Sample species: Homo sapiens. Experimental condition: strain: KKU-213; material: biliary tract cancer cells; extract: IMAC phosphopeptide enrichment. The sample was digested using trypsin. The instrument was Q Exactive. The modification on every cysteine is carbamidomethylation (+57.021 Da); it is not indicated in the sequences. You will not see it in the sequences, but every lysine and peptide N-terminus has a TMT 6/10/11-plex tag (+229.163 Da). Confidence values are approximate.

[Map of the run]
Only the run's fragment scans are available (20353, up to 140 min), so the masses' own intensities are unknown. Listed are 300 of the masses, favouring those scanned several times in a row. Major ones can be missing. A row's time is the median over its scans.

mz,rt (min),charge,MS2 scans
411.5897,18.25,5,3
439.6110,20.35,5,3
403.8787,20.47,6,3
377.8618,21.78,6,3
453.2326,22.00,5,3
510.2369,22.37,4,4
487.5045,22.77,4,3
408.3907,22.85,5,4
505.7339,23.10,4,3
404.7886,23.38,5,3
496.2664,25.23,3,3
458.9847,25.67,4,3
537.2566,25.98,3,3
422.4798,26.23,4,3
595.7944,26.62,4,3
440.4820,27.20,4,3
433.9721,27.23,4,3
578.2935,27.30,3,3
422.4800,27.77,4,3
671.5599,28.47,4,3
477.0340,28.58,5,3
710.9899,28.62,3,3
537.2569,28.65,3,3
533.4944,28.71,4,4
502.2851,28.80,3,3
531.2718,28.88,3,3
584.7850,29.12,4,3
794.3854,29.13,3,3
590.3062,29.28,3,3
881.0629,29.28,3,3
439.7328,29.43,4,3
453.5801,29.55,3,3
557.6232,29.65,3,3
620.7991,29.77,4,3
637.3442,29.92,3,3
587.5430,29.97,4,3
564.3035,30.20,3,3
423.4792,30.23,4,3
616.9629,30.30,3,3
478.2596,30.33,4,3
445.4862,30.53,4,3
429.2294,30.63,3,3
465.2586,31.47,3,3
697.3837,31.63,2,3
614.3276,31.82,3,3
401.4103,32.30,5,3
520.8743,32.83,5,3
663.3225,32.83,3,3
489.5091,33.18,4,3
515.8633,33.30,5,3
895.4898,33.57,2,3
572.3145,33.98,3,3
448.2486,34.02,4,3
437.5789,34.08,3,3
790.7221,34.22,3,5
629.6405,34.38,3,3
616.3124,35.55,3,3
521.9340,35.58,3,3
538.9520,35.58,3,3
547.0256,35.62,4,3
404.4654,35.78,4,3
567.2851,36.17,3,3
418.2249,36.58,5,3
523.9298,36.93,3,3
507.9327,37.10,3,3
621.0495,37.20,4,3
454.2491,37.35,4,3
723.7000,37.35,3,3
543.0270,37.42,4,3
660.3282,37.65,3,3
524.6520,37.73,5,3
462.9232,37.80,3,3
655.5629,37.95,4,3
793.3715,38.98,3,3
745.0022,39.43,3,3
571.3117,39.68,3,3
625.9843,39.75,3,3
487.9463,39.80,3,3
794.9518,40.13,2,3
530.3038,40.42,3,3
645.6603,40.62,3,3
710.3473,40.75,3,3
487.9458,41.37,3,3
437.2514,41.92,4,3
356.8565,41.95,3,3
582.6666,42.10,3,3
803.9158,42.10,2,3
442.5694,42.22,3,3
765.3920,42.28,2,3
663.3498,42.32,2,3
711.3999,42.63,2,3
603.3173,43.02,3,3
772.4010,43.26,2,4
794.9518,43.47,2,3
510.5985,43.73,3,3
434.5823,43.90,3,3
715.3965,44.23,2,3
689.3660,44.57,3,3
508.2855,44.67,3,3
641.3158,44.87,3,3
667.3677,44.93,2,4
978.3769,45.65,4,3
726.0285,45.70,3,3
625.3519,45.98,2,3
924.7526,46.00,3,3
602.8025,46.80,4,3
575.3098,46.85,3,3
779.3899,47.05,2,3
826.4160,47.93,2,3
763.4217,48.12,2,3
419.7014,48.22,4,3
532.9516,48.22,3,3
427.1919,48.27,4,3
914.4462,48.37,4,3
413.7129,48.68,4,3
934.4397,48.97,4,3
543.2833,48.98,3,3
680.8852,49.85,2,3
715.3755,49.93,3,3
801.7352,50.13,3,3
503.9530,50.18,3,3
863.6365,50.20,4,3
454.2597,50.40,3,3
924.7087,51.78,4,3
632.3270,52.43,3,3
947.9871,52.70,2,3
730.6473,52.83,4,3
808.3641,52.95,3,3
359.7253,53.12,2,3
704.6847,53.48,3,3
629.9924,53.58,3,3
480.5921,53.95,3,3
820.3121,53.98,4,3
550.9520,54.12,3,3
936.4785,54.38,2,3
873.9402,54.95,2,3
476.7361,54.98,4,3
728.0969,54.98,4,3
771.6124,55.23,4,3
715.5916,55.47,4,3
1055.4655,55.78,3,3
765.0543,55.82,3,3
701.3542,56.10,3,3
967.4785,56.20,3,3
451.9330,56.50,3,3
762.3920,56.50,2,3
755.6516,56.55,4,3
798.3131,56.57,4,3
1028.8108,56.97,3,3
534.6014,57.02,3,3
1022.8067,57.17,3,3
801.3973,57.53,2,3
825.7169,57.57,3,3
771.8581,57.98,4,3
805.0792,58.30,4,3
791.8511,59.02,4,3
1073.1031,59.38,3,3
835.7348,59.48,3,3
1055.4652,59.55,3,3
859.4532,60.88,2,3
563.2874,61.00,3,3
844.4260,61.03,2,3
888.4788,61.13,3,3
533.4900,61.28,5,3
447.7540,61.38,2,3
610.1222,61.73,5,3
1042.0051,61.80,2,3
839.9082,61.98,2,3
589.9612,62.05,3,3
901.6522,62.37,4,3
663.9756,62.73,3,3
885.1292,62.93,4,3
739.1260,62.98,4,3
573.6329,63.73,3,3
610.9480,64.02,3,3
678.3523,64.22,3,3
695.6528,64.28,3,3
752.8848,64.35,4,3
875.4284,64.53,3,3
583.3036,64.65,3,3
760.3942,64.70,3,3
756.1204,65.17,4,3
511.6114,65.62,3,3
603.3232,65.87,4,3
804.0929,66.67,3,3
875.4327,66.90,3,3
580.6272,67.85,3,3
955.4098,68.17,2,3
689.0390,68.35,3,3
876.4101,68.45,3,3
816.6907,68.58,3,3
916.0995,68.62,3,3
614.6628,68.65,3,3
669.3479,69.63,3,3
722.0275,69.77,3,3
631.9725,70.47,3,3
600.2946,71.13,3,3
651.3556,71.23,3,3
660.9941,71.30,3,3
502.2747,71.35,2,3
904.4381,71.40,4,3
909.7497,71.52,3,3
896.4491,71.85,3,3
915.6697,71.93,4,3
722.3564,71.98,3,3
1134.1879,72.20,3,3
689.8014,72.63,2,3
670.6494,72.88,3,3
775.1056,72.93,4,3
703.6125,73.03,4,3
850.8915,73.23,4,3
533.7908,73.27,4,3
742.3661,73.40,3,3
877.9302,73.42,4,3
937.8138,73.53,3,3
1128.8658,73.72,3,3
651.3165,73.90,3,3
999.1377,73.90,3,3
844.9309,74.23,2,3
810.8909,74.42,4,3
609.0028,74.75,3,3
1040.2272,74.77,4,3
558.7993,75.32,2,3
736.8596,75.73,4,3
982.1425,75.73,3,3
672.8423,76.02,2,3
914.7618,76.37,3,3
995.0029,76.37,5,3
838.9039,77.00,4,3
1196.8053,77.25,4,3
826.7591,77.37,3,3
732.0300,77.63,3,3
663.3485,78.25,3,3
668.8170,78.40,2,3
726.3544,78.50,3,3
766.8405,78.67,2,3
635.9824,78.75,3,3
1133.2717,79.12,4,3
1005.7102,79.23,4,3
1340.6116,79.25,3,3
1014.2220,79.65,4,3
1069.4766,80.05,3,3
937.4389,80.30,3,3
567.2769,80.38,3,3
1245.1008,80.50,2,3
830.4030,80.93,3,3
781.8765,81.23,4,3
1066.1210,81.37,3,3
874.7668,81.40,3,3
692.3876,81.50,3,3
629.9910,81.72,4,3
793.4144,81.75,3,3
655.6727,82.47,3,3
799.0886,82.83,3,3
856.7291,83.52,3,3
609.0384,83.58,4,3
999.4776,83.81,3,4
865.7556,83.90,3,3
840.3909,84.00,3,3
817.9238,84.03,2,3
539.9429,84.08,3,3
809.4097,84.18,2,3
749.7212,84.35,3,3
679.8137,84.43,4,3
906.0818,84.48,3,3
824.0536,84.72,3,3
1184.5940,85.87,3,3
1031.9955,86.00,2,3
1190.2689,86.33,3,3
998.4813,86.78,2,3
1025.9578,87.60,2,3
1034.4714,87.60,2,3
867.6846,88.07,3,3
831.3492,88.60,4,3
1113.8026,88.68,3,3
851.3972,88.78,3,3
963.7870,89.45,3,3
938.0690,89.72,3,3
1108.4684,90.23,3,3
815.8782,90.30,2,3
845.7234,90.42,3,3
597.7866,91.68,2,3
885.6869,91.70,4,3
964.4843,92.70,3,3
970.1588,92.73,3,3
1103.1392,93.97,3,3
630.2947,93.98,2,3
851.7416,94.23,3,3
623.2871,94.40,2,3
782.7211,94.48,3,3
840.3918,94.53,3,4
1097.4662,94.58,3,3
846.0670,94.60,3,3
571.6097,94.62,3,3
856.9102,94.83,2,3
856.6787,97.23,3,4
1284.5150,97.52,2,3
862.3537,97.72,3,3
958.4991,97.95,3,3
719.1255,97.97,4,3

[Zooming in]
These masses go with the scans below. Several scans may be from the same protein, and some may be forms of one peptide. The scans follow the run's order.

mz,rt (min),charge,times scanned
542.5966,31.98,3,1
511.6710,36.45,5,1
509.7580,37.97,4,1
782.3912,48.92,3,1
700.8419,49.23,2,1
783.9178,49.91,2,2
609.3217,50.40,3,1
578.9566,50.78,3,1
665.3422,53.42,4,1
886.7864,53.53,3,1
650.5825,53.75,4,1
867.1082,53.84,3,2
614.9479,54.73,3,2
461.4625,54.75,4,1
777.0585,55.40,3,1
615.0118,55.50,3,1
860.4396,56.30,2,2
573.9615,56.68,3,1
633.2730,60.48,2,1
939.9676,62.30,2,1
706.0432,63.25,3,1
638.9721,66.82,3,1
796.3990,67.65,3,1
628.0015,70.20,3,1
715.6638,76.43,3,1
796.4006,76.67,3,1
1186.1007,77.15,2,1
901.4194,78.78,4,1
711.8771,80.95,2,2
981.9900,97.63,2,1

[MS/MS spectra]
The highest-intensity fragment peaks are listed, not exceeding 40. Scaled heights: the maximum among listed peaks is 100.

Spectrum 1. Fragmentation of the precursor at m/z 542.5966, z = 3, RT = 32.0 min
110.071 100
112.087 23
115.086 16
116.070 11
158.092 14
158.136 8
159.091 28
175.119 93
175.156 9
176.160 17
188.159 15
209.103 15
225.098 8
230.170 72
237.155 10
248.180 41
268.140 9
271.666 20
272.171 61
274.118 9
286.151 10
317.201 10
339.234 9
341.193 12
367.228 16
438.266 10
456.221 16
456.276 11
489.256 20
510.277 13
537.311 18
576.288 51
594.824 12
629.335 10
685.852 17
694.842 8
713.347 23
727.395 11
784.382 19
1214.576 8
Assignments: 110.071 [imm H], 112.087 [imm R-NH3], 158.092 [y1-NH3], 159.091 [imm W], 175.119 [y1], 209.103 [internal AH], 225.098 [internal HS], 230.170 [cleaved tag], 237.155 [b2(2+)], 271.666 [b3-H3PO4(2+)], 274.118 [internal SW], 286.151 [y2-NH3], 317.201 [b1], 456.276 [b2-NH3], 489.256 [y3], 576.288 [y4], 713.347 [y5], 784.382 [y6]
Leading candidate: SRS[+79.9663]TTAHSWQR
Est. probability: 90%
Competing matches: none found
From: G patch domain-containing protein 8 (GPATCH8, Q9UKJ3)

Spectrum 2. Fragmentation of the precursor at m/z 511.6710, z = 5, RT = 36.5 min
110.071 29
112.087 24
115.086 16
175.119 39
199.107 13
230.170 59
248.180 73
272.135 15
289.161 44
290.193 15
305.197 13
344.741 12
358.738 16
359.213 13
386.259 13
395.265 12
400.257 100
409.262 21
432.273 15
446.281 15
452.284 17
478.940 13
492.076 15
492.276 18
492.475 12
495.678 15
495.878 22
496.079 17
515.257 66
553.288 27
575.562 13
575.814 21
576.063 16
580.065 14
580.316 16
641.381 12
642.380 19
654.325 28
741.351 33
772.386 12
Assignments: 112.087 [imm R-NH3], 175.119 [y1], 230.170 [cleaved tag], 272.135 [y2-NH3], 289.161 [y2], 358.738 [b2(2+)], 359.213 [b1], 400.257 [b3-H3PO4(2+)], 492.076 [p-H3PO4(5+)], 492.276 [p-H3PO4(5+)+i], 492.475 [p-H3PO4(5+)+2i], 515.257 [y4], 553.288 [y14(3+)], 654.325 [y11(2+)], 741.351 [y6], 772.386 [y13-NH3(2+)]
Leading candidate: EKT[+79.9663]PPRPQGQRPEPENR
Est. probability: 99%
Competing matches: none found
From: E3 ubiquitin-protein ligase RNF185 (RNF185, Q96GF1)

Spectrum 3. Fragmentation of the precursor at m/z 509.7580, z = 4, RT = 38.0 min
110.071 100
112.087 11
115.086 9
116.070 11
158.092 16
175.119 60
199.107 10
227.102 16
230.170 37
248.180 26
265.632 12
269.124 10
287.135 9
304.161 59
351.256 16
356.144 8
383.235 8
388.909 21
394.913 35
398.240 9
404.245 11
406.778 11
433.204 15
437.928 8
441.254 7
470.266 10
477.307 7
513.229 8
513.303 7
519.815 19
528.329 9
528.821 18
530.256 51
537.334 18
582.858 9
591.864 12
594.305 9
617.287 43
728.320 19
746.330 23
Assignments: 110.071 [imm H], 112.087 [imm R-NH3], 158.092 [y1-NH3], 175.119 [y1], 199.107 [internal PE-CO], 227.102 [internal PE], 230.170 [cleaved tag], 265.632 [y4(2+)], 287.135 [y2-NH3], 304.161 [y2], 356.144 [internal PEE], 406.778 [b3-H3PO4(2+)], 433.204 [y3], 513.229 [y4-NH3], 528.329 [b5-H3PO4(2+)], 530.256 [y4], 617.287 [y5], 728.320 [y6-H2O], 746.330 [y6]
Leading candidate: KRS[+79.9663]WGHESPEER
Est. probability: 99%
Competing matches: none found
From: G patch domain-containing protein 8 (GPATCH8, Q9UKJ3)

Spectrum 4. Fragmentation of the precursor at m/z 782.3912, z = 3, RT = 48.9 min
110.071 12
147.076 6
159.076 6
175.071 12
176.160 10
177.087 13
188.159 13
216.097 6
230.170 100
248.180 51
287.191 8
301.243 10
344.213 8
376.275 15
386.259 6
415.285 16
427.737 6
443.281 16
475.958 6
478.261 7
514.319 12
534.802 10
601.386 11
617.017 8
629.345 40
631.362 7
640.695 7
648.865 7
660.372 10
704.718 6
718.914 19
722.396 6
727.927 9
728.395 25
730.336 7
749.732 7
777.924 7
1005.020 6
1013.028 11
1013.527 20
Assignments: 159.076 [y2-H2O], 177.087 [y2], 216.097 [internal ASG], 230.170 [cleaved tag], 287.191 [b1], 344.213 [b2], 415.285 [a3], 427.737 [b7-H3PO4(2+)], 443.281 [b3], 514.319 [b4], 629.345 [b5], 730.336 [y9-CH4SO], 749.732 [p-H3PO4(3+)]
Leading candidate: GGVADS[+79.9663]RELKPM[+15.9949]ASGASSA
Est. probability: 45%
Competing matches: GGVADSRELKPM[+15.9949]AS[+79.9663]GASSA (prob. 30%); GGVADSRELKPM[+15.9949]ASGAS[+79.9663]SA (prob. 10%)
The site of the modification is ambiguous.
From: Choline transporter-like protein 1 (SLC44A1, Q8WWI5)

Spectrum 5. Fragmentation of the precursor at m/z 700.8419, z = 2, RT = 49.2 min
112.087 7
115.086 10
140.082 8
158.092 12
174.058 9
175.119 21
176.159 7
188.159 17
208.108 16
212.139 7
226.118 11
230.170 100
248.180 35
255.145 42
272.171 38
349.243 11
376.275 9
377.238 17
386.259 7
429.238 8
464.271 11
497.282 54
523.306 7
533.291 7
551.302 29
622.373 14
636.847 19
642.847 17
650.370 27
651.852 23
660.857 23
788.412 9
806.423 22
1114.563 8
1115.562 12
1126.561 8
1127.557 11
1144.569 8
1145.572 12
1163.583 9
Assignments: 112.087 [imm R-NH3], 158.092 [y1-NH3], 175.119 [y1], 226.118 [internal PQ], 230.170 [cleaved tag], 255.145 [y2-NH3], 272.171 [y2], 349.243 [a1], 377.238 [b1], 464.271 [b2], 497.282 [y4], 523.306 [a3], 533.291 [b3-H2O], 551.302 [b3], 622.373 [a4], 650.370 [b4], 651.852 [p-H3PO4(2+)], 806.423 [b6-H3PO4]
Leading candidate: FSSVSS[+79.9663]PQPR
Est. probability: 95%
Competing matches: none found
From: NHS-like protein 3 (NHSL3, Q9P206)

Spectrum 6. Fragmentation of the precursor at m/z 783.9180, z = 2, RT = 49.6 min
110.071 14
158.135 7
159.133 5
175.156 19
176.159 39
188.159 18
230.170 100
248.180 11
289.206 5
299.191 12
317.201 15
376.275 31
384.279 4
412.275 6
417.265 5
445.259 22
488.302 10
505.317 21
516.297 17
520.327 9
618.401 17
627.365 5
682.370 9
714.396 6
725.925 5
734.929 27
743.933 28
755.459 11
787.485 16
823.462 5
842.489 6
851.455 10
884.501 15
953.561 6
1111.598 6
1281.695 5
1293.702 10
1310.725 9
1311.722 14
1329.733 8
Assignments: 110.071 [imm H], 230.170 [cleaved tag], 289.206 [a1], 317.201 [b1], 376.275 [y1], 412.275 [b2-H2O], 505.317 [y2], 618.401 [y3], 627.365 [b4-H3PO4], 714.396 [b5-H3PO4], 734.929 [p-H3PO4(2+)], 755.459 [y4], 842.489 [y5], 851.455 [b6-H3PO4]
Leading candidate: SLT[+79.9663]NSHLEK
Est. probability: 55%
Competing matches: S[+79.9663]LTNSHLEK (prob. 45%)
The site of the modification is ambiguous.
From: Sodium-coupled neutral amino acid symporter 1 (SLC38A1, Q9H2H9)

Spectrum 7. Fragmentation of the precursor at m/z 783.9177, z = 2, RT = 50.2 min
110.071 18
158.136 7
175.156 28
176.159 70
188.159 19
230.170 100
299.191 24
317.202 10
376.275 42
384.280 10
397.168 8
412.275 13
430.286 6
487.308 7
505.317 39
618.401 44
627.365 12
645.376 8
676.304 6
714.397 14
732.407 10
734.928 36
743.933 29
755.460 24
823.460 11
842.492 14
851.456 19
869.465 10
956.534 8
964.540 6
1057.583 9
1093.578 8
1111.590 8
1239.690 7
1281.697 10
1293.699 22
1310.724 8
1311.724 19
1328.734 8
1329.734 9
Assignments: 110.071 [imm H], 230.170 [cleaved tag], 376.275 [y1], 397.168 [b1], 412.275 [b2-H3PO4], 487.308 [y2-H2O], 505.317 [y2], 618.401 [y3], 627.365 [b4-H3PO4], 714.397 [b5-H3PO4], 734.928 [p-H3PO4(2+)], 755.460 [y4], 842.492 [y5], 851.456 [b6-H3PO4], 956.534 [y6], 964.540 [b7-H3PO4], 1057.583 [y7], 1093.578 [b8-H3PO4]
Leading candidate: S[+79.9663]LTNSHLEK
Est. probability: 90%
Competing matches: SLT[+79.9663]NSHLEK (prob. 5%)
The site of the modification is ambiguous.
From: Sodium-coupled neutral amino acid symporter 1 (SLC38A1, Q9H2H9)

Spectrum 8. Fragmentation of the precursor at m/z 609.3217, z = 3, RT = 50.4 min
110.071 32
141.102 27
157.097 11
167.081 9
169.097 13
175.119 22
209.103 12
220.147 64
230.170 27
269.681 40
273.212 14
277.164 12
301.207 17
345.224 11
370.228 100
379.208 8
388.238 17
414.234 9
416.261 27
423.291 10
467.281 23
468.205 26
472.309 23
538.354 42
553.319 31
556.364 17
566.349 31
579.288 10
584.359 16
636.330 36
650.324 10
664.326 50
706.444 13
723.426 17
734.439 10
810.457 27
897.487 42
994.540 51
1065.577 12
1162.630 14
Assignments: 110.071 [imm H], 141.102 [internal PA-CO], 169.097 [internal PA], 175.119 [y1], 209.103 [internal HA], 230.170 [cleaved tag], 273.212 [a1], 277.164 [y5(2+)], 301.207 [b1], 345.224 [y3], 370.228 [b2-H3PO4], 379.208 [internal GLHA], 416.261 [y4], 467.281 [b3-H3PO4], 468.205 [b2], 553.319 [y5], 566.349 [b4-H3PO4], 579.288 [internal PSSGLH], 636.330 [a4], 664.326 [b4], 723.426 [y7], 734.439 [b6-H3PO4], 810.457 [y8], 897.487 [y9], 994.540 [y10], 1065.577 [y11], 1162.630 [y12]
Leading candidate: AS[+79.9663]PVPAPSSGLHAAVR
Est. probability: 99%
Competing matches: none found
From: NHS-like protein 3 (NHSL3, Q9P206)

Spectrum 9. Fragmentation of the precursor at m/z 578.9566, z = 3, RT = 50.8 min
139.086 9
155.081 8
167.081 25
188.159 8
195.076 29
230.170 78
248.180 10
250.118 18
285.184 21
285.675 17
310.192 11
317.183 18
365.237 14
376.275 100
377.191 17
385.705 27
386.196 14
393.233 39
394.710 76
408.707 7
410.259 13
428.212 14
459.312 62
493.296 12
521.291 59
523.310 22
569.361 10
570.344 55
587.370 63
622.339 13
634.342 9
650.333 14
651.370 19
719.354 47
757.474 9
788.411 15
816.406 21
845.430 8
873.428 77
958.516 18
Assignments: 155.081 [internal PG], 230.170 [cleaved tag], 365.237 [a1], 376.275 [y1], 393.233 [b1], 459.312 [y2-CH4SO], 493.296 [a2], 521.291 [b2], 523.310 [y2], 587.370 [y3-CH4SO], 622.339 [a3], 634.342 [y3-NH3], 650.333 [b3], 651.370 [y3], 719.354 [b4-H3PO4], 757.474 [y5-CH4SO], 816.406 [b5-H3PO4], 873.428 [b6-H3PO4]
Leading candidate: YQES[+79.9663]PGIQM[+15.9949]K
Est. probability: 99%
Competing matches: none found
From: Probable ATP-dependent RNA helicase DDX20 (DDX20, Q9UHI6)

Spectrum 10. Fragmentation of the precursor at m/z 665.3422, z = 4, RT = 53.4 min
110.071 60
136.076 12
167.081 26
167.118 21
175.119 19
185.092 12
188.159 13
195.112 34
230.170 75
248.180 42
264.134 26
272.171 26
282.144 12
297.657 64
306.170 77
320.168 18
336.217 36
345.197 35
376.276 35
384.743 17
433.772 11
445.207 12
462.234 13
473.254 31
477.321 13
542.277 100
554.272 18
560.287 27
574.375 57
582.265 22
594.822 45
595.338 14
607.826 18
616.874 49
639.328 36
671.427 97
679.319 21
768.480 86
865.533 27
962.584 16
Assignments: 110.071 [imm H], 136.076 [imm Y], 167.081 [internal PS-H2O], 167.118 [internal PP-CO], 185.092 [internal PS], 195.112 [internal PP], 230.170 [cleaved tag], 264.134 [internal PPS-H2O], 282.144 [internal PPS], 336.217 [y4(2+)], 345.197 [b1], 376.276 [y1], 384.743 [y5(2+)], 445.207 [internal PPSY], 473.254 [b2], 477.321 [y2], 542.277 [b3-H3PO4], 574.375 [y3], 582.265 [internal PPSYH], 639.328 [b4-H3PO4], 671.427 [y4], 679.319 [internal PPPSYH], 768.480 [y5], 865.533 [y6], 962.584 [y7]
Leading candidate: DQS[+79.9663]PPPSPPPSYHPPPPPTK
Est. probability: 65%
Competing matches: DQSPPPS[+79.9663]PPPSYHPPPPPTK (prob. 25%); DQSPPPSPPPSY[+79.9663]HPPPPPTK (prob. 5%)
The site of the modification is ambiguous.
From: NHS-like protein 3 (NHSL3, Q9P206)

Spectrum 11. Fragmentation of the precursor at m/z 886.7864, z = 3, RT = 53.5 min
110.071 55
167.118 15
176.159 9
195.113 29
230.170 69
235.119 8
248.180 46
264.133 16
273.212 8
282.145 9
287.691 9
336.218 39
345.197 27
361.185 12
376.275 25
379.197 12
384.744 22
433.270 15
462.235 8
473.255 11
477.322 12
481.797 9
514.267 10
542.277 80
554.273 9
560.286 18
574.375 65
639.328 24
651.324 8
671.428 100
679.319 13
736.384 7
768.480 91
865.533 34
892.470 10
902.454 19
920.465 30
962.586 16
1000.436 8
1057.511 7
Assignments: 110.071 [imm H], 167.118 [internal PP-CO], 195.113 [internal PP], 230.170 [cleaved tag], 235.119 [internal HP], 264.133 [internal PPS-H2O], 282.145 [internal PPS], 287.691 [y3(2+)], 336.218 [y4(2+)], 345.197 [b1], 376.275 [y1], 379.197 [internal PPPS], 384.744 [y5(2+)], 433.270 [y6(2+)], 473.255 [b2], 477.322 [y2], 481.797 [y7(2+)], 542.277 [b3-H3PO4], 574.375 [y3], 639.328 [b4-H3PO4], 671.428 [y4], 679.319 [internal PPPSYH], 736.384 [b5-H3PO4], 768.480 [y5], 865.533 [y6], 920.465 [b7-H3PO4], 962.586 [y7], 1000.436 [b7-H2O]
Leading candidate: DQS[+79.9663]PPPSPPPSYHPPPPPTK
Est. probability: 65%
Competing matches: DQSPPPS[+79.9663]PPPSYHPPPPPTK (prob. 30%)
The site of the modification is ambiguous.
From: NHS-like protein 3 (NHSL3, Q9P206)

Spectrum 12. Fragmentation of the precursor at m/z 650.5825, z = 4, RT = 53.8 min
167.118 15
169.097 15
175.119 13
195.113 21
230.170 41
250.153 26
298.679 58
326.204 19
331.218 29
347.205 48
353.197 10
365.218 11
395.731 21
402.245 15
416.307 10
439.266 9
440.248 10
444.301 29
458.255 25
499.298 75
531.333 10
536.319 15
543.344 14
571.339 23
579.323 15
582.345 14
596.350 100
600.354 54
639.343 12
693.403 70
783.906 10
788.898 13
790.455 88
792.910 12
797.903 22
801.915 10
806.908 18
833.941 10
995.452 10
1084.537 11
Assignments: 167.118 [internal PP-CO], 169.097 [internal PA], 175.119 [y1], 195.113 [internal PP], 230.170 [cleaved tag], 250.153 [y5(2+)], 298.679 [y6(2+)], 331.218 [b1], 347.205 [y7(2+)], 365.218 [internal PPAV], 395.731 [y8(2+)], 402.245 [y4], 416.307 [a2], 444.301 [b2], 499.298 [y5], 531.333 [b3], 579.323 [y6-NH3], 596.350 [y6], 600.354 [b4-H3PO4], 693.403 [y7], 790.455 [y8], 806.908 [b14-H3PO4(2+)]
Leading candidate: TLSS[+79.9663]PSNRPSGETSVPPPPAVGR
Est. probability: 85%
Competing matches: none found
From: Ataxin-2-like protein (ATXN2L, Q8WWM7)

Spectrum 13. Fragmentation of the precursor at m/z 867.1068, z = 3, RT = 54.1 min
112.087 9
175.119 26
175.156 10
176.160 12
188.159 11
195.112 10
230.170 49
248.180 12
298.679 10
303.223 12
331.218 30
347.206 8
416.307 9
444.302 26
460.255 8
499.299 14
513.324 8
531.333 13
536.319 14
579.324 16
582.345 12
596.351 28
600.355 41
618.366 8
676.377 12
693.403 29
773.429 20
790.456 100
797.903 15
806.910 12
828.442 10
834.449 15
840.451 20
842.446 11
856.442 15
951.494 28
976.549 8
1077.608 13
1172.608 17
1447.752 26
The same neutral mass as scan 12, at another charge and at about the same time. The peaks in common include that scan's b3, y1, y5, y6, y6(2+), y7, y7(2+) and y8.
Assignments: 112.087 [imm R-NH3], 175.119 [y1], 195.112 [internal PP], 230.170 [cleaved tag], 298.679 [y6(2+)], 303.223 [a1], 331.218 [b1], 347.206 [y7(2+)], 416.307 [a2], 444.302 [b2], 460.255 [internal PPPPA], 499.299 [y5], 513.324 [b3-H2O], 531.333 [b3], 579.324 [y6-NH3], 596.351 [y6], 600.355 [b4-H3PO4], 676.377 [y7-NH3], 693.403 [y7], 773.429 [y8-NH3], 790.456 [y8], 806.910 [b14-H3PO4(2+)], 834.449 [p-H3PO4(3+)], 856.442 [b15-H3PO4(2+)], 951.494 [y19(2+)], 976.549 [y10], 1077.608 [y11], 1447.752 [y15]
Leading candidate: TLSS[+79.9663]PSNRPSGETSVPPPPAVGR
Est. probability: 80%
Competing matches: TLSSPS[+79.9663]NRPSGETSVPPPPAVGR (prob. 20%)
The site of the modification is ambiguous.
From: Ataxin-2-like protein (ATXN2L, Q8WWM7)

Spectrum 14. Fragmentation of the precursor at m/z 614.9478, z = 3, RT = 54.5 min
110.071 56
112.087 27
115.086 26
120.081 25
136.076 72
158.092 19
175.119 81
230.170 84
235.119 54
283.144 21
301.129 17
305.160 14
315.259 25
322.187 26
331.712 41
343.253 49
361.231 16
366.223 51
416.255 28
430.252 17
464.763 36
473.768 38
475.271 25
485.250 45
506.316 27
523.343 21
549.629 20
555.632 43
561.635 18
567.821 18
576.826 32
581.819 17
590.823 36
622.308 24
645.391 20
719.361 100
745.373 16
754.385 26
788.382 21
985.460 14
Assignments: 110.071 [imm H], 112.087 [imm R-NH3], 120.081 [imm F], 136.076 [imm Y], 158.092 [y1-NH3], 175.119 [y1], 230.170 [cleaved tag], 235.119 [internal PH], 301.129 [internal HY], 305.160 [y2-NH3], 315.259 [a1], 322.187 [y2], 331.712 [b3(2+)], 343.253 [b1], 366.223 [b4-H3PO4(2+)], 430.252 [b5-H3PO4(2+)], 485.250 [y3], 506.316 [b2], 622.308 [y4], 645.391 [b3-NH3], 719.361 [y5], 788.382 [y6-H3PO4]
Leading candidate: IYRS[+79.9663]QS[+79.9663]PHYFR
Est. probability: 99%
Competing matches: none found
From: G patch domain-containing protein 8 (GPATCH8, Q9UKJ3)

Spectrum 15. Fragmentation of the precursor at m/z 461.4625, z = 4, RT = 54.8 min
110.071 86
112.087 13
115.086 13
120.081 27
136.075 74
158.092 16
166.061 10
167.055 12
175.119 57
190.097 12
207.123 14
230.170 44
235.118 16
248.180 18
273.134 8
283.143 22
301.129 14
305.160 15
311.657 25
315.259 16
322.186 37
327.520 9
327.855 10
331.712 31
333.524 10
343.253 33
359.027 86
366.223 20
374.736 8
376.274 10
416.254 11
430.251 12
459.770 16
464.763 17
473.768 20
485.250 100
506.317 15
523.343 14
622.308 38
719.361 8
The same neutral mass as scan 14, in a different charge state and at about the same time. The peaks in common include scan 14's b1, b2, b3(2+), y1, y2, y3, y4 and y5.
Assignments: 110.071 [imm H], 112.087 [imm R-NH3], 120.081 [imm F], 136.075 [imm Y], 158.092 [y1-NH3], 175.119 [y1], 207.123 [internal PH-CO], 230.170 [cleaved tag], 235.118 [internal PH], 273.134 [internal HY-CO], 301.129 [internal HY], 305.160 [y2-NH3], 311.657 [y4(2+)], 315.259 [a1], 322.186 [y2], 331.712 [b3(2+)], 343.253 [b1], 366.223 [b4-H3PO4(2+)], 430.251 [b5-H3PO4(2+)], 485.250 [y3], 506.317 [b2], 622.308 [y4], 719.361 [y5]
Leading candidate: IYRS[+79.9663]QS[+79.9663]PHYFR
Est. probability: 99%
Competing matches: none found
From: G patch domain-containing protein 8 (GPATCH8, Q9UKJ3)

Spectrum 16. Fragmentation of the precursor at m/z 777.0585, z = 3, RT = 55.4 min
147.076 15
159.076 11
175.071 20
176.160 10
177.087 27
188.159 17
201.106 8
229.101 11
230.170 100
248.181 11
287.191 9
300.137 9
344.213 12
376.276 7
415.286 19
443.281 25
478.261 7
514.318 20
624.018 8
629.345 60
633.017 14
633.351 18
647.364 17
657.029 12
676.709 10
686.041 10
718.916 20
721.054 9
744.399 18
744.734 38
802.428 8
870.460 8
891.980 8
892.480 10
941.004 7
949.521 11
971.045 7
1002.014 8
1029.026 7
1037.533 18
Assignments: 159.076 [y2-H2O], 177.087 [y2], 230.170 [cleaved tag], 287.191 [b1], 300.137 [internal PMA], 344.213 [b2], 415.286 [a3], 443.281 [b3], 514.318 [b4], 629.345 [b5], 744.399 [p-H3PO4(3+)], 744.734 [p-H3PO4(3+)+i]
Leading candidate: GGVADSRELKPMAS[+79.9663]GASSA
Est. probability: 50%
Competing matches: GGVADS[+79.9663]RELKPMASGASSA (prob. 15%); GGVADSRELKPMASGAS[+79.9663]SA (prob. 15%); GGVADSRELKPMASGASS[+79.9663]A (prob. 10%)
The site of the modification is ambiguous.
From: Choline transporter-like protein 1 (SLC44A1, Q8WWI5)

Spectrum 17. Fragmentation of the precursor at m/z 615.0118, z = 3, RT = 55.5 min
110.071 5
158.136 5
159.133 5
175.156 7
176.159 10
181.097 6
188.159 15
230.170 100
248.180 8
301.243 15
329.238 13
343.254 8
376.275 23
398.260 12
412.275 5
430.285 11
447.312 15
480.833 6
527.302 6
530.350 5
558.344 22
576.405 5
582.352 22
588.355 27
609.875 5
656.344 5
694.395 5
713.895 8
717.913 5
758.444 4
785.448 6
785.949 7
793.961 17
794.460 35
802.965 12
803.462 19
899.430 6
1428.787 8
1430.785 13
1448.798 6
Assignments: 230.170 [cleaved tag], 301.243 [a1], 329.238 [b1], 376.275 [y1], 398.260 [b2-H3PO4], 480.833 [y4(2+)], 527.302 [b3-H3PO4], 582.352 [p-H3PO4(3+)], 609.875 [y6(2+)], 656.344 [b4-H3PO4], 899.430 [b6-H3PO4]
Leading candidate: VS[+79.9663]EEENLKK
Est. probability: 99%
Competing matches: none found
From: RRP15-like protein (RRP15, Q9Y3B9)

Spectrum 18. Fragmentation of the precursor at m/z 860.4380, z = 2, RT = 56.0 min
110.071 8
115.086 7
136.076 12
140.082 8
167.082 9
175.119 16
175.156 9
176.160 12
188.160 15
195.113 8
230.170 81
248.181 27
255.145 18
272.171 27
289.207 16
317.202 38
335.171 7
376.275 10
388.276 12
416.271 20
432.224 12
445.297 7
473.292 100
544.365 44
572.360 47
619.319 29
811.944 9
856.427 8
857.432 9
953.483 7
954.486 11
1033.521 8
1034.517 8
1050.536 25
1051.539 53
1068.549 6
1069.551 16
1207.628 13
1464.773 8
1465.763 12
Assignments: 136.076 [imm Y], 175.119 [y1], 195.113 [internal PP], 230.170 [cleaved tag], 255.145 [y2-NH3], 272.171 [y2], 289.207 [a1], 317.202 [b1], 388.276 [a2], 416.271 [b2], 445.297 [a3], 473.292 [b3], 544.365 [a4], 572.360 [b4], 619.319 [y5], 856.427 [y8-H3PO4], 953.483 [y9-H3PO4], 1050.536 [y10-H3PO4]
Leading candidate: SVGVPPPAS[+79.9663]PSYPR
Est. probability: 99%
Competing matches: none found
From: NHS-like protein 3 (NHSL3, Q9P206)

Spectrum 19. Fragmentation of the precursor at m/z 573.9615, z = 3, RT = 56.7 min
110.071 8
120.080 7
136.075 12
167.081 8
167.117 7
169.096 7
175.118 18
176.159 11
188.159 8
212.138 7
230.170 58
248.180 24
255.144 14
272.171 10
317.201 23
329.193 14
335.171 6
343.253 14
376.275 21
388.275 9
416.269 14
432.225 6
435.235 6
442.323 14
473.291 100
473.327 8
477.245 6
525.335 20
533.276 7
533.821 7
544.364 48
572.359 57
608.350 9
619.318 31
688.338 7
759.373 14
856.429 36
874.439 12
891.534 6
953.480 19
Same neutral mass as scan 18, at another charge. Recurring here: that scan's b1, b2, b3, b4, y1, y2 and y5.
Assignments: 136.075 [imm Y], 169.096 [internal PA], 175.118 [y1], 230.170 [cleaved tag], 255.144 [y2-NH3], 272.171 [y2], 317.201 [b1], 388.275 [a2], 416.269 [b2], 435.235 [y3], 473.291 [b3], 477.245 [y9-H3PO4(2+)], 544.364 [a4], 572.359 [b4], 619.318 [y5], 688.338 [y6-H3PO4], 759.373 [y7-H3PO4], 856.429 [y8-H3PO4], 953.480 [y9-H3PO4]
Leading candidate: SVGVPPPAS[+79.9663]PSYPR
Est. probability: 98%
Competing matches: none found
From: NHS-like protein 3 (NHSL3, Q9P206)

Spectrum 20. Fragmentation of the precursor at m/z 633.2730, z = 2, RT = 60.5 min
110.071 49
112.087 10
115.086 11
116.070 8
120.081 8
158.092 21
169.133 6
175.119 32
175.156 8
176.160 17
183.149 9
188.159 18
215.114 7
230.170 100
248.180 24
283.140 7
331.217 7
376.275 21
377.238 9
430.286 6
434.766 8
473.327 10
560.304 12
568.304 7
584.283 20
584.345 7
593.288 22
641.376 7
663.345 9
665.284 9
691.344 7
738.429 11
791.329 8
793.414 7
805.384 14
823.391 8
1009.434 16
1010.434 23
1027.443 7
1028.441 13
Assignments: 112.087 [imm R-NH3], 120.081 [imm F], 158.092 [y1-NH3], 175.119 [y1], 215.114 [y2-NH3], 230.170 [cleaved tag], 377.238 [b1], 560.304 [b4-H3PO4], 584.283 [p-H3PO4(2+)], 665.284 [y6], 691.344 [b5-H3PO4], 791.329 [y8-H3PO4], 805.384 [b6-H3PO4]
Leading candidate: FGS[+79.9663]GMNMGR
Est. probability: 99%
Competing matches: none found
From: Heterogeneous nuclear ribonucleoprotein M (HNRNPM, P52272)

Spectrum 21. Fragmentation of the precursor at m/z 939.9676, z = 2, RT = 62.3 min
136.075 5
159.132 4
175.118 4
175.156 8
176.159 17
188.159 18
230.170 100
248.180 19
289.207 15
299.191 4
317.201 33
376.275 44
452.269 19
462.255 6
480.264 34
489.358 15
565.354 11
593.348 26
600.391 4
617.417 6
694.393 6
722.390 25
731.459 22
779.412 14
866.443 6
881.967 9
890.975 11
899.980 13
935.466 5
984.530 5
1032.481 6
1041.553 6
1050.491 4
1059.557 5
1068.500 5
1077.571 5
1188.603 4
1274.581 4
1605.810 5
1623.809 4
Assignments: 136.075 [imm Y], 230.170 [cleaved tag], 289.207 [a1], 317.201 [b1], 376.275 [y1], 452.269 [a2], 462.255 [b2-H2O], 480.264 [b2], 489.358 [y2], 565.354 [a3], 593.348 [b3], 600.391 [y3-NH3], 617.417 [y3], 694.393 [a4], 722.390 [b4], 731.459 [y4], 779.412 [b5], 866.443 [b6], 890.975 [p-H3PO4(2+)], 935.466 [b7-H3PO4], 1050.491 [b8-H3PO4], 1059.557 [y8-H3PO4], 1188.603 [y9-H3PO4]
Leading candidate: SYLEGSS[+79.9663]DNQLK
Est. probability: 95%
Competing matches: none found
From: Probable ATP-dependent RNA helicase DDX20 (DDX20, Q9UHI6)

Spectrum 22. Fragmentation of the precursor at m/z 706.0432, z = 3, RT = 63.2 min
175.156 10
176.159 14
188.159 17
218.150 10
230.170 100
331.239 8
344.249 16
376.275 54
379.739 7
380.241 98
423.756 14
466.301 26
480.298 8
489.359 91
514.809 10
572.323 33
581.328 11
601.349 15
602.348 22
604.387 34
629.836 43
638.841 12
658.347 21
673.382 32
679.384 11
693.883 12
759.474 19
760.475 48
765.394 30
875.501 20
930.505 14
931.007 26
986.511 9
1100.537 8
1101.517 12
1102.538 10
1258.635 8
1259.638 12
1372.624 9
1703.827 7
Assignments: 230.170 [cleaved tag], 376.275 [y1], 380.241 [b3(2+)], 423.756 [b4(2+)], 480.298 [b5(2+)], 489.359 [y2], 514.809 [b6-H3PO4(2+)], 572.323 [b7-H3PO4(2+)], 604.387 [y3], 629.836 [b8-H3PO4(2+)], 658.347 [b9-H3PO4(2+)], 673.382 [p-H3PO4(3+)], 759.474 [b3], 760.475 [y5], 765.394 [b11-H3PO4(2+)], 875.501 [y6]
Leading candidate: GKDSLS[+79.9663]DDGVDLK
Est. probability: 98%
Competing matches: none found
From: Tyrosine-protein kinase Lyn (LYN, P07948)

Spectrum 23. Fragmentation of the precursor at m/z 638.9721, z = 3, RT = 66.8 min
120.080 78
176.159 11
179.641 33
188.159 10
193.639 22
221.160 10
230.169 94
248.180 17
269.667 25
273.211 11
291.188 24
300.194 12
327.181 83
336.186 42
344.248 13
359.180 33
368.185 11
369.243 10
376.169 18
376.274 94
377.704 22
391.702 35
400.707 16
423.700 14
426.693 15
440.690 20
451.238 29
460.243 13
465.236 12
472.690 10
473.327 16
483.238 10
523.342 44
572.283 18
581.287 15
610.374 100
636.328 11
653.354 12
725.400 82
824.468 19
Assignments: 120.080 [imm F], 193.639 [b1(2+)], 230.169 [cleaved tag], 359.180 [b4-H3PO4(2+)], 376.274 [y1], 423.700 [b5-H3PO4(2+)], 472.690 [b5(2+)], 523.342 [y2], 610.374 [y3], 725.400 [y4], 824.468 [y5]
Leading candidate: RM[+15.9949]S[+79.9663]DEFVDSFK
Est. probability: 99%
Competing matches: none found
From: Bcl2-associated agonist of cell death (BAD, Q92934)

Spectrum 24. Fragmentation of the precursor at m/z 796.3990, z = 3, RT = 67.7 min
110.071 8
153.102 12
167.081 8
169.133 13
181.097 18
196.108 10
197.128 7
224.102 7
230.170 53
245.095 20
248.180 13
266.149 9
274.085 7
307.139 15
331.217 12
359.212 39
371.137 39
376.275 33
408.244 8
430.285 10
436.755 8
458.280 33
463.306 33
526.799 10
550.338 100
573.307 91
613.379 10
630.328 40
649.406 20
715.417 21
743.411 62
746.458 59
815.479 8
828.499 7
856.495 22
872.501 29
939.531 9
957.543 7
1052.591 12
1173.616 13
Assignments: 169.133 [internal PV-CO], 197.128 [internal PV], 230.170 [cleaved tag], 245.095 [internal PM[+15.9949]], 331.217 [a1], 359.212 [b1], 376.275 [y1], 408.244 [y6-H3PO4(2+)], 430.285 [a2], 436.755 [y7-H3PO4(2+)], 458.280 [b2], 463.306 [y2], 550.338 [y3], 573.307 [b3], 630.328 [b4], 649.406 [y4], 715.417 [a5], 743.411 [b5], 746.458 [y5], 815.479 [y6-H3PO4], 828.499 [a6], 856.495 [b6], 872.501 [y7-H3PO4], 939.531 [b7-H2O], 957.543 [b7], 1173.616 [b9]
Leading candidate: EVDGLLTSEPM[+15.9949]GS[+79.9663]PVSSK
Est. probability: 99%
Competing matches: none found
From: Ataxin-2-like protein (ATXN2L, Q8WWM7)

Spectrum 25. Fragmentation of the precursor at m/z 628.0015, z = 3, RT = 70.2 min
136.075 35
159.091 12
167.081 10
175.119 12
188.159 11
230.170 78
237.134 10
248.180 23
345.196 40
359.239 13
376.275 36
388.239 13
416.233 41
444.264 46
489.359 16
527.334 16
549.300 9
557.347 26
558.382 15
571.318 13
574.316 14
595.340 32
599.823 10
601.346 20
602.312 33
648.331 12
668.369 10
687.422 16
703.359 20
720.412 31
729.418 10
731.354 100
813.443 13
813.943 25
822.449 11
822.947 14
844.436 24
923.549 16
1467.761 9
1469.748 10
Assignments: 159.091 [imm W], 230.170 [cleaved tag], 345.196 [b1], 376.275 [y1], 388.239 [a2], 416.233 [b2], 489.359 [y2], 527.334 [y7-H3PO4(2+)], 549.300 [b7(2+)], 558.382 [y3-H3PO4], 574.316 [a3], 595.340 [p-H3PO4(3+)], 602.312 [b3], 648.331 [b9-H3PO4(2+)], 687.422 [y4-H3PO4], 703.359 [a4], 720.412 [y10-H3PO4(2+)], 731.354 [b4], 844.436 [b5]
Leading candidate: DAWEIPRES[+79.9663]IK
Est. probability: 80%
Competing matches: DAWEIPRES[+79.9663]LK (prob. 20%)
The sequence fits with Ile and with Leu.
From: Tyrosine-protein kinase Lyn (LYN, P07948) (or a close relative)

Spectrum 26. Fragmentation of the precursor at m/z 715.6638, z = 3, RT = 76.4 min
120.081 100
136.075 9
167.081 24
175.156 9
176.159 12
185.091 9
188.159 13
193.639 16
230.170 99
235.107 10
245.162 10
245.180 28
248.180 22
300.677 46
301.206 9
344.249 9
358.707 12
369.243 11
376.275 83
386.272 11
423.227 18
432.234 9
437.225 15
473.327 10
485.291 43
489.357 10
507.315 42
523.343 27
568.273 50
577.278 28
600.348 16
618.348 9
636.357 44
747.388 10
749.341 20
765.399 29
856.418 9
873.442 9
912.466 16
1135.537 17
Assignments: 120.081 [imm F], 193.639 [b1(2+)], 230.170 [cleaved tag], 300.677 [b3-H3PO4(2+)], 376.275 [y1], 386.272 [b1], 437.225 [b6-H3PO4(2+)], 507.315 [y2], 568.273 [b8-H3PO4(2+)], 600.348 [b3-H3PO4], 618.348 [y3-H2O], 636.357 [y3], 747.388 [y4-H2O], 765.399 [y4], 873.442 [b6-H3PO4], 912.466 [y5], 1135.537 [b8-H3PO4]
Leading candidate: RMT[+79.9663]GSEFDFEEMK
Est. probability: 98%
Competing matches: none found
From: Rab GDP dissociation inhibitor beta (GDI2, P50395)

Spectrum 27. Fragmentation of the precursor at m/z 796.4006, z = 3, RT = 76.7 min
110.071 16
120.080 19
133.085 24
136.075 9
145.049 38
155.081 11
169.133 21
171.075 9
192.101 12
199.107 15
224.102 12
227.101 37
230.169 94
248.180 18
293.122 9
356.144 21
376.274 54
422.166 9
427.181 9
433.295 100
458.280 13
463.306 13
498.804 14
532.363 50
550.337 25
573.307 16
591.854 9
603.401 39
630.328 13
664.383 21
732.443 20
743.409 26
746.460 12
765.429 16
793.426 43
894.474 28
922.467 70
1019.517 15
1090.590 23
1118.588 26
Assignments: 230.169 [cleaved tag], 376.274 [y1], 458.280 [b2], 463.306 [y2], 550.337 [y3], 573.307 [b3], 630.328 [b4], 743.409 [b5], 746.460 [y5]
Leading candidate: EVDGLLT[+79.9663]SEPM[+15.9949]GSPVSSK
Est. probability: 35%
Competing matches: EVDGLLTSEPM[+15.9949]GS[+79.9663]PVSSK (prob. 30%); EVDGLLTS[+79.9663]EPM[+15.9949]GSPVSSK (prob. 25%)
The site of the modification is ambiguous.
From: Ataxin-2-like protein (ATXN2L, Q8WWM7)

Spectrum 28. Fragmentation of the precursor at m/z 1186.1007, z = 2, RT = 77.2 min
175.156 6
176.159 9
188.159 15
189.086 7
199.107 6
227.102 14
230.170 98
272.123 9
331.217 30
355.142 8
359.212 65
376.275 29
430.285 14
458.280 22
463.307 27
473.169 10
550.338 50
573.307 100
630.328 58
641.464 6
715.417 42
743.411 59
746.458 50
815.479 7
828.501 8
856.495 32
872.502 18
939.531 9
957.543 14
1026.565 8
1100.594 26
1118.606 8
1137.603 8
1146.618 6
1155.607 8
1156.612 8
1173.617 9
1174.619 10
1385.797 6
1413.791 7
Relative to scan 24, this peptide measures about 15.99 Da lighter. Shared peaks include that scan's b5, b6, b7, b9, y1, y2, y3 and y5.
Assignments: 189.086 [internal TS], 199.107 [internal EP-CO], 227.102 [internal EP], 230.170 [cleaved tag], 272.123 [internal VDG], 331.217 [a1], 359.212 [b1], 376.275 [y1], 430.285 [a2], 458.280 [b2], 463.307 [y2], 550.338 [y3], 573.307 [b3], 630.328 [b4], 715.417 [a5], 743.411 [b5], 746.458 [y5], 815.479 [y6-H3PO4], 828.501 [a6], 856.495 [b6], 872.502 [y7-H3PO4], 939.531 [b7-H2O], 957.543 [b7], 1026.565 [b8-H2O], 1100.594 [y9-H3PO4], 1155.607 [b9-H2O], 1156.612 [b9-H2O+i], 1173.617 [b9], 1174.619 [b9+i]
Leading candidate: EVDGLLTSEPMGS[+79.9663]PVSSK
Est. probability: 99%
Competing matches: none found
From: Ataxin-2-like protein (ATXN2L, Q8WWM7)

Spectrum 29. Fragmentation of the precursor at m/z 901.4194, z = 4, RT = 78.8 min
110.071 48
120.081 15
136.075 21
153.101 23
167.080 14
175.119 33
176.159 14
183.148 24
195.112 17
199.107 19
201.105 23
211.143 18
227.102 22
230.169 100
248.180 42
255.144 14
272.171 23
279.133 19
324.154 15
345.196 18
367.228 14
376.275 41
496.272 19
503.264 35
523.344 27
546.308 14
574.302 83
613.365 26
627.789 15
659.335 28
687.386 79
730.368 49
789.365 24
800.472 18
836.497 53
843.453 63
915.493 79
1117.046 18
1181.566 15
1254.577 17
Assignments: 110.071 [imm H], 175.119 [y1], 230.169 [cleaved tag], 255.144 [y2-NH3], 272.171 [y2], 345.196 [b1], 503.264 [b3], 546.308 [a4], 574.302 [b4], 687.386 [b5], 800.472 [b6], 836.497 [y8], 915.493 [b7]
Leading candidate: DASALLDPMECTDTAEEQRVHS[+79.9663]PPASLVPR with an M+1 precursor
Est. probability: 70%
Competing matches: DASALLDPMECT[+79.9663]DTAEEQRVHSPPASLVPR with an M+1 precursor (prob. 10%); DASALLDPMECTDT[+79.9663]AEEQRVHSPPASLVPR with an M+1 precursor (prob. 5%); DASALLDPMECT[+79.9663]DTAEEQ[+0.9840]RVHSPPASLVPR (prob. 5%)
From: Mini-chromosome maintenance complex-binding protein (MCMBP, Q9BTE3)

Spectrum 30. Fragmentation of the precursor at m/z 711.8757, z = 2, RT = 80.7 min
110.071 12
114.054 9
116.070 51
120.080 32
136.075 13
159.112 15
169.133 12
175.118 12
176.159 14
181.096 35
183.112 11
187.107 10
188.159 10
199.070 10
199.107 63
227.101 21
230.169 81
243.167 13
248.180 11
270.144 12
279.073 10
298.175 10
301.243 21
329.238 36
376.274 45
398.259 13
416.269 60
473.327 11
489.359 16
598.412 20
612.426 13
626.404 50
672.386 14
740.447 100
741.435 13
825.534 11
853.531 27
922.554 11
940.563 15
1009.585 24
Assignments: 116.070 [y1], 159.112 [internal SV-CO], 187.107 [internal SV], 199.107 [y2-H3PO4], 230.169 [cleaved tag], 279.073 [y2-H2O], 298.175 [y3-H3PO4], 301.243 [a1], 329.238 [b1], 398.259 [b2-H2O], 416.269 [b2], 598.412 [a4], 626.404 [b4], 740.447 [b5], 825.534 [a6], 853.531 [b6], 922.554 [b7-H2O], 940.563 [b7], 1009.585 [b8-H2O]
Leading candidate: VSPLNLSSVT[+79.9663]P
Est. probability: 98%
Competing matches: none found
From: Cell division cycle protein 23 homolog (CDC23, Q9UJX2)

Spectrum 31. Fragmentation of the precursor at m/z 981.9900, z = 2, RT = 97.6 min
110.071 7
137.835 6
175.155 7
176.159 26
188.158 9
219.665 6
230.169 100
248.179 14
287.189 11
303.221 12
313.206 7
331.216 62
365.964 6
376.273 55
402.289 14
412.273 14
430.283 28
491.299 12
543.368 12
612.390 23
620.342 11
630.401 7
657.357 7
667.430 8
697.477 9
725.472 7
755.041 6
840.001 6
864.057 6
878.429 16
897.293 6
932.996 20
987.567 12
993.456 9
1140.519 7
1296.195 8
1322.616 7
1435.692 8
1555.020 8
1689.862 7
Assignments: 230.169 [cleaved tag], 303.221 [a1], 331.216 [b1], 376.273 [y1], 402.289 [a2], 412.273 [b2-H2O], 430.283 [b2], 491.299 [y2], 543.368 [b3], 612.390 [b4-H3PO4], 620.342 [y3], 725.472 [b5-H3PO4], 878.429 [y5], 932.996 [p-H3PO4(2+)], 987.567 [b7-H3PO4], 993.456 [y6], 1140.519 [y7], 1322.616 [y9-H3PO4]
Leading candidate: TVLS[+79.9663]LFDEEEDK
Est. probability: 99%
Competing matches: none found
From: WASH complex subunit 2A (WASHC2A, Q641Q2) (or a close relative)

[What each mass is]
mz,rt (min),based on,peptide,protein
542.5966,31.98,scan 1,SRS[+79.9663]TTAHSWQR,GPATCH8
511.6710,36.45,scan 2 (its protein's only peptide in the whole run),EKT[+79.9663]PPRPQGQRPEPENR,RNF185 (rests on one peptide)
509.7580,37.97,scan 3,KRS[+79.9663]WGHESPEER,GPATCH8
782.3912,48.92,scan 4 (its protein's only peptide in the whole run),GGVADS[+79.9663]RELKPM[+15.9949]ASGASSA (site uncertain),SLC44A1 (rests on one peptide)
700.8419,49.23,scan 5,FSSVSS[+79.9663]PQPR,NHSL3
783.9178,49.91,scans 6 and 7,S[+79.9663]LTNSHLEK (site uncertain),SLC38A1
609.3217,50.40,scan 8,AS[+79.9663]PVPAPSSGLHAAVR,NHSL3
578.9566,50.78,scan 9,YQES[+79.9663]PGIQM[+15.9949]K,DDX20
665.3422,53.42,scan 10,DQS[+79.9663]PPPSPPPSYHPPPPPTK (site uncertain),NHSL3
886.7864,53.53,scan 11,DQS[+79.9663]PPPSPPPSYHPPPPPTK (site uncertain),NHSL3
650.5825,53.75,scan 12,TLSS[+79.9663]PSNRPSGETSVPPPPAVGR,ATXN2L
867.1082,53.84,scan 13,TLSS[+79.9663]PSNRPSGETSVPPPPAVGR (site uncertain),ATXN2L
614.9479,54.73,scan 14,IYRS[+79.9663]QS[+79.9663]PHYFR,GPATCH8
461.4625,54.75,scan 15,IYRS[+79.9663]QS[+79.9663]PHYFR,GPATCH8
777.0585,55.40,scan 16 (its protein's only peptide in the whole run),GGVADSRELKPMAS[+79.9663]GASSA (site uncertain),SLC44A1 (rests on one peptide)
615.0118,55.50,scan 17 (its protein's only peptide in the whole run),VS[+79.9663]EEENLKK,RRP15 (rests on one peptide)
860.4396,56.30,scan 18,SVGVPPPAS[+79.9663]PSYPR,NHSL3
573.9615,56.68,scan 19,SVGVPPPAS[+79.9663]PSYPR,NHSL3
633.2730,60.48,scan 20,FGS[+79.9663]GMNMGR,HNRNPM
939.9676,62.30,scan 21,SYLEGSS[+79.9663]DNQLK,DDX20
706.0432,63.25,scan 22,GKDSLS[+79.9663]DDGVDLK,LYN
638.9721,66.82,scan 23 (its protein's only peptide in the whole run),RM[+15.9949]S[+79.9663]DEFVDSFK,BAD (rests on one peptide)
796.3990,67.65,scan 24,EVDGLLTSEPM[+15.9949]GS[+79.9663]PVSSK,ATXN2L
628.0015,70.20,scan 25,DAWEIPRES[+79.9663]IK (I or L uncertain),LYN (or a close relative)
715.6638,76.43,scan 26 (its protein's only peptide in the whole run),RMT[+79.9663]GSEFDFEEMK,GDI2 (rests on one peptide)
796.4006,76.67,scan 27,EVDGLLT[+79.9663]SEPM[+15.9949]GSPVSSK (site uncertain),ATXN2L
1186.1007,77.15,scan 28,EVDGLLTSEPMGS[+79.9663]PVSSK,ATXN2L
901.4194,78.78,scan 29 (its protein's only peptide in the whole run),DASALLDPMECTDTAEEQRVHS[+79.9663]PPASLVPR with an M+1 precursor (modification uncertain),MCMBP (rests on one peptide)
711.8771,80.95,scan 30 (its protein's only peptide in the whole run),VSPLNLSSVT[+79.9663]P,CDC23 (rests on one peptide)
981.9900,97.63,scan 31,TVLS[+79.9663]LFDEEEDK,WASHC2A (or a close relative)

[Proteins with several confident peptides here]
- Scans 1, 3, 14 and 15: 3 peptides of G patch domain-containing protein 8 (GPATCH8, Q9UKJ3). These scans cover residues 974-984, 1007-1018 and 1030-1040 of its 1502 residues.
- Scans 5, 8, 10, 11, 18 and 19: 4 peptides of NHS-like protein 3 (NHSL3, Q9P206). These scans cover residues 337-346, 667-686, 861-876 and 971-984 of its 1035 residues.
- Scans 9 and 21: 2 peptides of Probable ATP-dependent RNA helicase DDX20 (DDX20, Q9UHI6). These scans cover residues 672-683 and 711-720 of its 824 residues.
- Scans 12, 13, 24, 27 and 28: 2 peptides of Ataxin-2-like protein (ATXN2L, Q8WWM7). These scans cover residues 421-443 and 582-599 of its 1075 residues.
- Scans 22 and 25: 2 peptides of Tyrosine-protein kinase Lyn (LYN, P07948). These scans cover residues 8-20 and 238-248 of its 512 residues. 1 of the peptides could also come from a close relative.